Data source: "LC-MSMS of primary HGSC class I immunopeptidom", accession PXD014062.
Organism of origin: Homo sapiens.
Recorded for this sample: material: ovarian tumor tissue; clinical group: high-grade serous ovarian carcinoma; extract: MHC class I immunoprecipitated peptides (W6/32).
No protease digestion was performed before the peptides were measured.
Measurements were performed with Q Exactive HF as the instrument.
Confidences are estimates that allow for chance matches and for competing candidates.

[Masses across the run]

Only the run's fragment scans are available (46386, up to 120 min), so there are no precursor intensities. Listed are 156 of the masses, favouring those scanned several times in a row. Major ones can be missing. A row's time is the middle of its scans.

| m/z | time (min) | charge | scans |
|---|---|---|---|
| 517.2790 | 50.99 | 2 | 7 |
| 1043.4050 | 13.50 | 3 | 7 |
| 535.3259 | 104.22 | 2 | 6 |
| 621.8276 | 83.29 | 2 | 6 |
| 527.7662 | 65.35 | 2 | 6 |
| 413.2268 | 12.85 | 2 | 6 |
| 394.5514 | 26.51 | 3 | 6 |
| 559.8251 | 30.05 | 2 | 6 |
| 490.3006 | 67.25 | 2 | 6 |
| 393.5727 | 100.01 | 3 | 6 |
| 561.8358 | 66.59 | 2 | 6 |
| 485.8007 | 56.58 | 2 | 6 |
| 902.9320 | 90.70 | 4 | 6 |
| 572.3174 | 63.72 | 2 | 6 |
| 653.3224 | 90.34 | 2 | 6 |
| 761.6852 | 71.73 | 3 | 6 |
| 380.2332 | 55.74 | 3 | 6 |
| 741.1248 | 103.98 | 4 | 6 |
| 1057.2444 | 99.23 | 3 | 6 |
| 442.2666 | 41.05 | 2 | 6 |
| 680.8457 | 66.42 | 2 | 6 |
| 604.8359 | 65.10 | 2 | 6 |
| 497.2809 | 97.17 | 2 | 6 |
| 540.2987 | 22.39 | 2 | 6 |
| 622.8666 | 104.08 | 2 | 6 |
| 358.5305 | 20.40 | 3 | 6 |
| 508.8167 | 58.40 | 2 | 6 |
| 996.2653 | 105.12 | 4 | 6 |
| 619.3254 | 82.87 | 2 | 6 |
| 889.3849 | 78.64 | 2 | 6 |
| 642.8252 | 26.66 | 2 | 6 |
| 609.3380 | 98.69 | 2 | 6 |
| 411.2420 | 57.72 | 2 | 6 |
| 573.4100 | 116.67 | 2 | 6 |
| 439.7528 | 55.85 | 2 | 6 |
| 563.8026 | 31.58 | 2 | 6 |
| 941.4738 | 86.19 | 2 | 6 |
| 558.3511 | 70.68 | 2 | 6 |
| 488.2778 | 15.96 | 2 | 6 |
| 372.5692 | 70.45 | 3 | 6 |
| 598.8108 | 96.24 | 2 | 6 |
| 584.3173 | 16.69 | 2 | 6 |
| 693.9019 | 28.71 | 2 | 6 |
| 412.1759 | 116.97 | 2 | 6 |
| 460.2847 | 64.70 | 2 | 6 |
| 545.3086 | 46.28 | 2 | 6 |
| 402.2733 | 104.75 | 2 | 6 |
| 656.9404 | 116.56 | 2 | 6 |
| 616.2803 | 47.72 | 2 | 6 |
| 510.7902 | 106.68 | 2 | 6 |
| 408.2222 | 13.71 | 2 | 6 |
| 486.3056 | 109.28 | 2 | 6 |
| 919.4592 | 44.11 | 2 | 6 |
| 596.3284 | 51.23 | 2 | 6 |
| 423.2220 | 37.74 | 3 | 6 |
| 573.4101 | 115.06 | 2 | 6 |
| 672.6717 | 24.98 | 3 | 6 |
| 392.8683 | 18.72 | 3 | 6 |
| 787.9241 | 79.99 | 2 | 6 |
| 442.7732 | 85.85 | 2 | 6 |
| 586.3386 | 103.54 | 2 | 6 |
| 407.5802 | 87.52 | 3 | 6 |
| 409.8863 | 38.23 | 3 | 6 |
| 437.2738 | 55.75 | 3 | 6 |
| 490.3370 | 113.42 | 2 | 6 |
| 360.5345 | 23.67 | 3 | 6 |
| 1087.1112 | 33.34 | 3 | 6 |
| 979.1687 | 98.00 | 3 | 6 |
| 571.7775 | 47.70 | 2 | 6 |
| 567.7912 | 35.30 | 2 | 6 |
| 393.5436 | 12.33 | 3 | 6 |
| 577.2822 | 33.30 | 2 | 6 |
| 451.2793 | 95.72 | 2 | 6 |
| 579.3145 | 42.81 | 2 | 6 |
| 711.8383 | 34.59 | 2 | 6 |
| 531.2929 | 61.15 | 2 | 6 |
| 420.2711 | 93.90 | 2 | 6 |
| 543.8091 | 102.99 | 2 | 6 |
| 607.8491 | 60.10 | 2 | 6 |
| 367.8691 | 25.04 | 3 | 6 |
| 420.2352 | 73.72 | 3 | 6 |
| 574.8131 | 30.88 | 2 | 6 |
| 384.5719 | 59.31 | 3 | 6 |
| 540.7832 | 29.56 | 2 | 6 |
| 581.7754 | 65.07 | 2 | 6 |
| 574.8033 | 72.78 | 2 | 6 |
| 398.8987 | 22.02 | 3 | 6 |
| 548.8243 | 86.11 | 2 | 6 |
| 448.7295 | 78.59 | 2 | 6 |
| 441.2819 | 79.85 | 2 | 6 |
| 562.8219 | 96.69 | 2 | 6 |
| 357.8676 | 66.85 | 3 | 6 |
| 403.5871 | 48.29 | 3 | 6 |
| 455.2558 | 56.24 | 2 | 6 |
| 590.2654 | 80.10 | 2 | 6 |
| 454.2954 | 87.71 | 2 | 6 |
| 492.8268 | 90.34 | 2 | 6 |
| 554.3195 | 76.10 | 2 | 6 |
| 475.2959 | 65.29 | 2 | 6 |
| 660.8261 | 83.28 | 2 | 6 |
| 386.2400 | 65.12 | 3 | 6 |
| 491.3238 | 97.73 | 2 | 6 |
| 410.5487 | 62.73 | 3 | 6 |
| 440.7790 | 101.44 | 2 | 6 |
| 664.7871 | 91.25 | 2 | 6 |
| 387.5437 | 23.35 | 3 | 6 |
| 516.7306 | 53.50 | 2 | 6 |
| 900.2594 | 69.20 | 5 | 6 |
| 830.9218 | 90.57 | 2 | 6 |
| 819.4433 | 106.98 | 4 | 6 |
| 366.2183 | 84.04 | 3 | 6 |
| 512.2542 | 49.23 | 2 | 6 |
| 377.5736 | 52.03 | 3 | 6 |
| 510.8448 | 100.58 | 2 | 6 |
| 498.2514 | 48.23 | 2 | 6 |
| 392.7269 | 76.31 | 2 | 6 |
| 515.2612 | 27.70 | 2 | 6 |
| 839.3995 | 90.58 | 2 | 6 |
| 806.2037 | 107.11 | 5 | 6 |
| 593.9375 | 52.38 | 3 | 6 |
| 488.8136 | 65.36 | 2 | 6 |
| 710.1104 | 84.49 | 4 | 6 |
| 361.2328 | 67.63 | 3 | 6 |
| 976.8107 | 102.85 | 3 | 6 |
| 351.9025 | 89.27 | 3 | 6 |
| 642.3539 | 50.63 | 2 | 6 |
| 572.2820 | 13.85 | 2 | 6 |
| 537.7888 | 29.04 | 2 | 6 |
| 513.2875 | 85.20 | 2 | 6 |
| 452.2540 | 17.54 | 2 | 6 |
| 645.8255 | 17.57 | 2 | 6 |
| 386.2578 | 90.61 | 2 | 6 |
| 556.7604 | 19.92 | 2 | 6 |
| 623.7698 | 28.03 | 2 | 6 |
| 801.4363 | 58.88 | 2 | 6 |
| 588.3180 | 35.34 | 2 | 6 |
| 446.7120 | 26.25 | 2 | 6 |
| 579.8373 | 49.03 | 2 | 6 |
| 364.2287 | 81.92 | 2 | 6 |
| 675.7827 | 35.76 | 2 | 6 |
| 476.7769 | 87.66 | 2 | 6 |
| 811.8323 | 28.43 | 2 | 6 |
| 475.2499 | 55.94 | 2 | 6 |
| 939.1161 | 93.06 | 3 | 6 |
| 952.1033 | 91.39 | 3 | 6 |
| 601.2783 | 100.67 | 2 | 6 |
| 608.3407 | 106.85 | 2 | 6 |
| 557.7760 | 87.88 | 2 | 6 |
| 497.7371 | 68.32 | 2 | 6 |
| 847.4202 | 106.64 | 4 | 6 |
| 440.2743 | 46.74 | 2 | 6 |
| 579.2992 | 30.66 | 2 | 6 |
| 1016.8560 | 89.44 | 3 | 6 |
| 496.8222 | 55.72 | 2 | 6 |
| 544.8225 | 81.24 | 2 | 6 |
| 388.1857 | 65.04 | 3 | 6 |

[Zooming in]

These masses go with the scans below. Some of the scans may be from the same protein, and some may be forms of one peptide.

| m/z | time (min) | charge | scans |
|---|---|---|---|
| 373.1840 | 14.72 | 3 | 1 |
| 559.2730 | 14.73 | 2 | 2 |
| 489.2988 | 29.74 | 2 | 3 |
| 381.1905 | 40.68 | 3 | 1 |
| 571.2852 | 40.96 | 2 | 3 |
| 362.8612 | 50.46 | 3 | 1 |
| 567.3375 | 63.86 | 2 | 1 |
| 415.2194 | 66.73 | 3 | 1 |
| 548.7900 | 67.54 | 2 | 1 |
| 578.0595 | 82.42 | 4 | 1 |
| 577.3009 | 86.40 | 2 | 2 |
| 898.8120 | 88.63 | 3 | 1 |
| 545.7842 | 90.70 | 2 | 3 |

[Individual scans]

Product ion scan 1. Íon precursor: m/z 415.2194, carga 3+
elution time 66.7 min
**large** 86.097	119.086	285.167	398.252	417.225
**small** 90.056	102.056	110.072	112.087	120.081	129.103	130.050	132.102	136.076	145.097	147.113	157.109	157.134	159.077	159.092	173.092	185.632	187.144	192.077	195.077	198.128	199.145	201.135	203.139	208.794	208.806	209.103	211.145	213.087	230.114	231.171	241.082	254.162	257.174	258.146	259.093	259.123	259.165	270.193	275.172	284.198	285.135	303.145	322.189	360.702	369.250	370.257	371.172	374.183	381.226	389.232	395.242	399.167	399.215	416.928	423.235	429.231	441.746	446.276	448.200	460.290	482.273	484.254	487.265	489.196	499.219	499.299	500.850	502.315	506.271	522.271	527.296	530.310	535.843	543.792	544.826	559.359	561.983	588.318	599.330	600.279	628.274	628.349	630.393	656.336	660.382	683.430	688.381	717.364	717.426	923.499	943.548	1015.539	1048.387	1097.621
Best candidate: RQIEETLAHF
P(correct): 0.99
Assignments: immonium L/I (86.097) | immonium E (102.056) | immonium H (110.072) | immonium R-NH3 (112.087) | immonium F (120.081) | a(2) (257.174) | y(2)-H2O (285.135) | b(2) (285.167) | y(2) (303.145) | internal LAH (322.189) | a(3) (370.257) | y(3) (374.183) | b(3)-NH3 (381.226) | b(3) (398.252) | internal TLAH (423.235) | y(4) (487.265) | a(4) (499.299) | b(4) (527.296) | y(5) (588.318) | b(5) (656.336) | y(6) (717.364) | b(8)-H2O (923.499)

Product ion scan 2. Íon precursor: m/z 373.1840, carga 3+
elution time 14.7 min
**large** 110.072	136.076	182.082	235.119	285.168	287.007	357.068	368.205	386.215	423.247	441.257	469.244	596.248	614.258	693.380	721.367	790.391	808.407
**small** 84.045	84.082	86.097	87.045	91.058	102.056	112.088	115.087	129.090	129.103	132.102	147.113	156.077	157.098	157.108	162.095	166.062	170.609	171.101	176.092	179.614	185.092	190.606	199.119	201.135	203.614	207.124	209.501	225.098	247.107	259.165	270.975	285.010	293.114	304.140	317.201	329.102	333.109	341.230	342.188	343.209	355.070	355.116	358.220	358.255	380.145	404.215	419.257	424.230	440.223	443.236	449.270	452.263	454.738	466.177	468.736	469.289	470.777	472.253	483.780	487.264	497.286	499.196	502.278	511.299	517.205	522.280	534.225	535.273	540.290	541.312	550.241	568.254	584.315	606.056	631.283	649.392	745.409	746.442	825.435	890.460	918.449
Best candidate: RQTTPHSQY
P(correct): 0.99
Assignments: immonium Q-NH3 (84.045) | immonium H (110.072) | immonium R-NH3 (112.088) | immonium Y (136.076) | y(1) (182.082) | b(2) (285.168) | y(2)-NH3 (293.114) | a(3) (358.220) | b(3)-H2O (368.205) | y(3)-NH3 (380.145) | b(3) (386.215) | b(8)²⁺ (468.736) | b(4) (487.264) | y(4)-NH3 (517.205) | b(5) (584.315) | y(5)-NH3 (614.258) | y(5) (631.283) | b(7)-H2O (790.391) | b(7) (808.407) | b(8)-H2O (918.449)

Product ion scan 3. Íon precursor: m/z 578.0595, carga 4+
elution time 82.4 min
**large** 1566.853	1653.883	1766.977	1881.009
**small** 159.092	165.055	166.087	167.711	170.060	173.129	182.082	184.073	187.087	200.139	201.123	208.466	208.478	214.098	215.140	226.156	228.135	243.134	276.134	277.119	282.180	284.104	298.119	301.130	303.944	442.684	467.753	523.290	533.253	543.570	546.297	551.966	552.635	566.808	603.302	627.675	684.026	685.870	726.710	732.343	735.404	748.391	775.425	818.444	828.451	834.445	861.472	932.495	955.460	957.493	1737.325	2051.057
Best candidate: IEWNLSPVGRVTPKEWRNQ
P(correct): 0.99
Assignments: immonium W (159.092) | internal LS-CO (173.129) | internal NL-CO (200.139) | internal LS (201.123) | a(2) (215.140) | internal PK (226.156) | internal NL (228.135) | b(2) (243.134) | internal WN (301.130) | y(14)³⁺ (551.966) | y(4) (603.302) | y(16)³⁺ (627.675) | y(11)²⁺ (685.870) | y(5) (732.343) | y(12)²⁺ (735.404) | y(14)-H2O²⁺ (818.444) | y(16)-NH3²⁺ (932.495) | y(7) (957.493) | y(13) (1566.853) | y(14) (1653.883) | y(15) (1766.977) | y(16) (1881.009)

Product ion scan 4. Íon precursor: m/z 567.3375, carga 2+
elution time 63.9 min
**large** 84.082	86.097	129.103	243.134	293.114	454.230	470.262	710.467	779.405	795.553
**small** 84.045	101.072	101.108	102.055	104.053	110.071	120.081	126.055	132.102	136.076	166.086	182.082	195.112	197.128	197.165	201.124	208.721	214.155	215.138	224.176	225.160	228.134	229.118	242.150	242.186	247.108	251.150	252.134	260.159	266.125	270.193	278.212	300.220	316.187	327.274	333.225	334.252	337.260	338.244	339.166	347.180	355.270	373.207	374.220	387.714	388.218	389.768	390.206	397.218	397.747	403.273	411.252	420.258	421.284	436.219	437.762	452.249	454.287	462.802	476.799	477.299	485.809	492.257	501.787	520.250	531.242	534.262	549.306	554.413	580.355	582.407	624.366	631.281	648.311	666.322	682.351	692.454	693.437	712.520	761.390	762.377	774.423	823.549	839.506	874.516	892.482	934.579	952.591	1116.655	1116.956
Best candidate: KLLPGDIHQI
P(correct): 0.98
Assignments: immonium Q-NH3 (84.045) | immonium K-NH3 (84.082) | immonium L/I (86.097) | immonium Q (101.072) | a(1) (101.108) | immonium H (110.071) | y(1) (132.102) | b(2)-H2O (224.176) | b(2)-NH3 (225.160) | y(2)-H2O (242.150) | b(2) (242.186) | y(2)-NH3 (243.134) | y(2) (260.159) | a(3) (327.274) | b(3)-H2O (337.260) | b(3)-NH3 (338.244) | b(3) (355.270) | y(7)²⁺ (390.206) | y(3) (397.218) | b(8)²⁺ (437.762) | b(9)²⁺ (501.787) | internal PGDIH (520.250) | b(6) (624.366) | internal PGDIHQ (648.311) | y(6) (682.351) | y(7)-H2O (761.390) | y(7)-NH3 (762.377) | y(7) (779.405) | b(8) (874.516) | y(8) (892.482)

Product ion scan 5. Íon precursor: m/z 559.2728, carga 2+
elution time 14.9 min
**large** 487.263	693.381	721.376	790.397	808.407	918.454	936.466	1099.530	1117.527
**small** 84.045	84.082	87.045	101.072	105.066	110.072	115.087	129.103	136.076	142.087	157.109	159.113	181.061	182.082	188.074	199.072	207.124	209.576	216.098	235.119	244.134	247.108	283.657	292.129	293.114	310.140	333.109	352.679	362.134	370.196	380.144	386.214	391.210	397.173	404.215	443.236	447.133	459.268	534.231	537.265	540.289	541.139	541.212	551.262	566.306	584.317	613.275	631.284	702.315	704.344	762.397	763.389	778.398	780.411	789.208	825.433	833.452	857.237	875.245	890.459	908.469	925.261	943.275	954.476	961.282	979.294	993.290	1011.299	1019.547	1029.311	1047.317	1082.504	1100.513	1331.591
The same neutral mass as scan 2, at another charge and at about the same time. Recurring here: scan 2's b(3), b(4), b(5), b(7), y(1) and y(5).
Best candidate: RQTTPHSQY
P(correct): 0.99
Assignments: immonium Q-NH3 (84.045) | immonium Q (101.072) | immonium H (110.072) | immonium Y (136.076) | y(1) (182.082) | internal PH-CO (207.124) | internal SQ (216.098) | internal PH (235.119) | b(4)²⁺ (244.134) | b(5)-H2O²⁺ (283.657) | y(2)-H2O (292.129) | y(2)-NH3 (293.114) | y(2) (310.140) | b(6)-NH3²⁺ (352.679) | y(3)-NH3 (380.144) | b(3) (386.214) | y(3) (397.173) | a(4) (459.268) | b(4) (487.263) | y(4) (534.231) | b(5)-H2O (566.306) | b(5) (584.317) | y(5)-H2O (613.275) | y(5) (631.284) | a(6) (693.381) | b(6)-NH3 (704.344) | b(6) (721.376) | a(7) (780.411) | b(7)-H2O (790.397) | b(7) (808.407) | a(8) (908.469) | b(8)-H2O (918.454) | b(8) (936.466)

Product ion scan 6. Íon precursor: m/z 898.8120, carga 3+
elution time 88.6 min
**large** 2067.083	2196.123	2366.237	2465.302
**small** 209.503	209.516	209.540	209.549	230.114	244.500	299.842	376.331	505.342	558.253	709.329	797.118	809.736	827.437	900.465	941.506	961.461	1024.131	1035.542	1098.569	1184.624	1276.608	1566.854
Best candidate: TQVGIEWNLSPVGRVTPKEWRNQ
P(correct): 0.90
Assignments: b(2) (230.114) | y(14)²⁺ (827.437) | y(18)²⁺ (1098.569) | y(13) (1566.854) | y(17) (2067.083) | y(18) (2196.123) | y(20) (2366.237) | y(21) (2465.302)

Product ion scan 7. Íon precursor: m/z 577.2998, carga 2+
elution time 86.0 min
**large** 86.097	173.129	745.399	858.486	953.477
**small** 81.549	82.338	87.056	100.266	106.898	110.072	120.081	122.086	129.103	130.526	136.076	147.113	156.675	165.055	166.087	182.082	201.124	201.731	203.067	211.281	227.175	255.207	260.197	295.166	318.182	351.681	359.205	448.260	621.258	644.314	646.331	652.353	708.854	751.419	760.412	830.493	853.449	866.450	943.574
Best candidate: SISDVGFGMLK
P(correct): 0.99
Assignments: immonium L/I (86.097) | immonium F (120.081) | y(1)-H2O (129.103) | y(1) (147.113) | a(2) (173.129) | b(2) (201.124) | internal SD (203.067) | y(2) (260.197) | y(4) (448.260) | y(6) (652.353) | y(7) (751.419) | y(8) (866.450) | y(9) (953.477)

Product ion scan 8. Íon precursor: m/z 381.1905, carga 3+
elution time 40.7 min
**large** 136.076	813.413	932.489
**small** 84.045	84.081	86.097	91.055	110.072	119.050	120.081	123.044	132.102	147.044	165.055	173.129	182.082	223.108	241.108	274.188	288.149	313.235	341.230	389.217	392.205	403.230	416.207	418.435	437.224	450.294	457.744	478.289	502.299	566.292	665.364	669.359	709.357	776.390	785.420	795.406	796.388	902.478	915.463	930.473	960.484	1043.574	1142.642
Best candidate: RMQPRGSFY
P(correct): 0.99
Assignments: immonium Q-NH3 (84.045) | immonium F (120.081) | immonium Y (136.076) | y(1) (182.082) | b(2) (288.149) | b(3) (416.207) | b(5) (669.359) | b(6)-NH3 (709.357) | a(7) (785.420) | b(7)-H2O (795.406) | b(7)-NH3 (796.388) | b(7) (813.413) | a(8) (932.489) | b(8) (960.484)

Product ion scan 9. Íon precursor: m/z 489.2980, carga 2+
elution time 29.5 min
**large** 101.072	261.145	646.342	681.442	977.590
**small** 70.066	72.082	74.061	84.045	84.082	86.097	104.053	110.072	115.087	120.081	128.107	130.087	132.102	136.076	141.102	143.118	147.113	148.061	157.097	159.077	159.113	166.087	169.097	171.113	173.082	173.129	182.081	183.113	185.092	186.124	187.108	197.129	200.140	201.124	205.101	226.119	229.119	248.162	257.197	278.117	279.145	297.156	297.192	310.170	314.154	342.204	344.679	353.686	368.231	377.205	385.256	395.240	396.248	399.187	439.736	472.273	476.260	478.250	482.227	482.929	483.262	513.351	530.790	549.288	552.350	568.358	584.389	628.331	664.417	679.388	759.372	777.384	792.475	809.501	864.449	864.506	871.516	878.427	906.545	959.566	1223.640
Best candidate: APQPAKPRL
P(correct): 0.99
Assignments: immonium P (70.066) | immonium Q-NH3 (84.045) | immonium K-NH3 (84.082) | immonium L/I (86.097) | immonium Q (101.072) | y(1) (132.102) | a(2) (141.102) | b(2) (169.097) | b(3)-H2O (279.145) | b(3) (297.156) | internal PAK (297.192) | y(3)-NH3 (368.231) | y(3) (385.256) | y(4) (513.351) | y(5) (584.389) | y(6)-NH3 (664.417) | y(6) (681.442) | y(7)-NH3 (792.475) | y(7) (809.501) | y(8) (906.545) | precursor (977.590)
Further peaks fit a co-eluting peptide: VTMPATETK, 2+, precursor 489.25. Ions: y(1) (147.113) | b(2) (201.124) | y(2) (248.162) | y(3) (377.205) | y(4) (478.250) | y(5) (549.288) | y(6) (646.342) | y(7) (777.384) | y(8) (878.427)

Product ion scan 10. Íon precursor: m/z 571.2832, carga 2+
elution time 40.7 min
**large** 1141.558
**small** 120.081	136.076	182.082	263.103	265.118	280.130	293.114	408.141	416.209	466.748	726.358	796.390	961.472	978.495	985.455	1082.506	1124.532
Best candidate: RMQPRGSFY
P(correct): 0.90
Assignments: immonium F (120.081) | immonium Y (136.076) | y(1) (182.082) | b(3) (416.209) | y(6) (726.358) | b(7)-NH3 (796.390) | y(8) (985.455) | precursor (1141.558)

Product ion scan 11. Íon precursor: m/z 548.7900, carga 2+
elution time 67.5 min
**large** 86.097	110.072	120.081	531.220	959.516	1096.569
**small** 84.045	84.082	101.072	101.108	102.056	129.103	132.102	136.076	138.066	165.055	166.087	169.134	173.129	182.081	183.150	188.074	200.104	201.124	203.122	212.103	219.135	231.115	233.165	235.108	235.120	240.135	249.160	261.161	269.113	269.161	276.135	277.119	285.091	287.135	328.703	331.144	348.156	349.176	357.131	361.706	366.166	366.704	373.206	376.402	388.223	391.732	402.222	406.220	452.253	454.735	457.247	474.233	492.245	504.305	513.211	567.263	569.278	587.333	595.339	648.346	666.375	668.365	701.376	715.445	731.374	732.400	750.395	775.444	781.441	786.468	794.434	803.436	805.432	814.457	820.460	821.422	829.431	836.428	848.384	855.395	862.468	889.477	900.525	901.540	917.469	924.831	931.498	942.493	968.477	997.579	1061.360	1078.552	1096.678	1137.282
Best candidate: HPRLPMAQF
P(correct): 0.99
Assignments: immonium Q-NH3 (84.045) | immonium L/I (86.097) | immonium Q (101.072) | immonium H (110.072) | immonium F (120.081) | y(1) (166.087) | b(2) (235.120) | y(2)-H2O (276.135) | y(2)-NH3 (277.119) | internal MAQ (331.144) | y(3)-NH3 (348.156) | b(6)²⁺ (366.704) | b(7)²⁺ (402.222) | b(8)-H2O²⁺ (457.247) | b(4) (504.305) | internal PRLPM (595.339) | internal PRLPMA (666.375) | b(6) (732.400) | a(7) (775.444) | b(7) (803.436) | y(7) (862.468) | b(8) (931.498) | y(8)-NH3 (942.493) | y(8) (959.516) | precursor (1096.569)

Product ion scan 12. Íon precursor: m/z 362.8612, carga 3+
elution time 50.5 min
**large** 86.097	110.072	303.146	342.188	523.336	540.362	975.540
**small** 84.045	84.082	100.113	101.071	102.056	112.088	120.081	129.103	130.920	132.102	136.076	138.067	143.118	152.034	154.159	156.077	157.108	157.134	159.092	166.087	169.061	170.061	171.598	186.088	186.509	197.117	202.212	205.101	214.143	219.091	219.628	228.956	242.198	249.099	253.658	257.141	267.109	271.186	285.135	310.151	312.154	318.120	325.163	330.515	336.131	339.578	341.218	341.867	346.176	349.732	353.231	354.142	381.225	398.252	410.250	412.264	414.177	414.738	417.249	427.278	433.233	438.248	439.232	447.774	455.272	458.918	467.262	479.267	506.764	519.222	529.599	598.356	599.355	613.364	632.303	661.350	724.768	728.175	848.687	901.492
Best candidate: GQRIISEHF
P(correct): 0.99
Assignments: immonium E-H2O (84.045) | immonium L/I (86.097) | immonium Q (101.071) | immonium E (102.056) | immonium H (110.072) | immonium R-NH3 (112.088) | immonium F (120.081) | y(1) (166.087) | b(2)-NH3 (169.061) | b(3)²⁺ (171.598) | b(2) (186.088) | b(4)-NH3²⁺ (219.628) | internal EH-H2O (249.099) | internal EH (267.109) | y(2)-H2O (285.135) | y(2) (303.146) | b(3)-NH3 (325.163) | internal SEH-H2O (336.131) | b(3) (342.188) | internal SEH (354.142) | internal QRI (398.252) | y(3)-H2O (414.177) | a(4) (427.278) | b(4)-NH3 (438.248) | b(4) (455.272) | y(8)-NH3²⁺ (506.764) | y(4) (519.222) | y(5) (632.303) | y(7) (901.492)

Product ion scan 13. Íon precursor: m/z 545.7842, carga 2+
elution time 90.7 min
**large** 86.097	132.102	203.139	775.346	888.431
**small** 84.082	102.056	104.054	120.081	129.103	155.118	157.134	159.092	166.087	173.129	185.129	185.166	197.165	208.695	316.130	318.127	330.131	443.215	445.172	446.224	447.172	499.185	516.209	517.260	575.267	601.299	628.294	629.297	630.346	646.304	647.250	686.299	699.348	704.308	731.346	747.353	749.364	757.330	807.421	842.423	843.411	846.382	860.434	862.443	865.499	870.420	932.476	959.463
Best candidate: KMWEEAIAL
P(correct): 0.99
Assignments: immonium K-NH3 (84.082) | immonium L/I (86.097) | immonium E (102.056) | immonium M (104.054) | y(1) (132.102) | immonium W (159.092) | y(2)-H2O (185.129) | y(2) (203.139) | internal WE (316.130) | internal MW (318.127) | internal EEA (330.131) | internal EEAI (443.215) | internal WEE (445.172) | b(3) (446.224) | internal MWE (447.172) | internal WEEA (516.209) | b(4) (575.267) | b(5)-H2O (686.299) | b(5) (704.308) | a(6) (747.353) | b(6)-H2O (757.330) | b(6) (775.346) | a(7) (860.434) | b(7)-H2O (870.420) | b(7) (888.431) | b(8) (959.463)

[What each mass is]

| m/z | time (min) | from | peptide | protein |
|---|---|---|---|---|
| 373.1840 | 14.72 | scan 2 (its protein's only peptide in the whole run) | RQTTPHSQY | PLEKHO1 (rests on one peptide) |
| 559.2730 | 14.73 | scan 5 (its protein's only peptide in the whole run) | RQTTPHSQY | PLEKHO1 (rests on one peptide) |
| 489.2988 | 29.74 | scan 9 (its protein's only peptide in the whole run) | APQPAKPRL | HDAC6 (rests on one peptide) |
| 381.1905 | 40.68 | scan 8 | RMQPRGSFY | ANKHD1 |
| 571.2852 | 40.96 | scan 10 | RMQPRGSFY | ANKHD1 |
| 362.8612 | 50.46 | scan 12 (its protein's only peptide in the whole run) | GQRIISEHF | CHM (rests on one peptide) |
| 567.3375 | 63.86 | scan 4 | KLLPGDIHQI | DOCK1 |
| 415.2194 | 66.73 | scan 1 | RQIEETLAHF | HK1 |
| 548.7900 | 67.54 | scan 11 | HPRLPMAQF | ANKHD1 |
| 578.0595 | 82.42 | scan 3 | IEWNLSPVGRVTPKEWRNQ | COX7B |
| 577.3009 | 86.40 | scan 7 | SISDVGFGMLK | AGPS |
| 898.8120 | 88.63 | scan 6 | TQVGIEWNLSPVGRVTPKEWRNQ | COX7B |
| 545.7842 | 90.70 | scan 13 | KMWEEAIAL | DOCK1 |

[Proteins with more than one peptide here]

- Scans 3 and 6: 2 peptides of Cytochrome c oxidase subunit 7B, mitochondrial (COX7B, P24311). These scans cover residues 58-80 of its 80 residues.
- Scans 4 and 13: 2 peptides of Dedicator of cytokinesis protein 1 (DOCK1, Q14185). These scans cover residues 386-395 and 1288-1296 of its 1865 residues.
- Scans 8, 10 and 11: 2 peptides of Ankyrin repeat and KH domain-containing protein 1 (ANKHD1, Q8IWZ3). These scans cover residues 1869-1877 and 2136-2144 of its 2542 residues.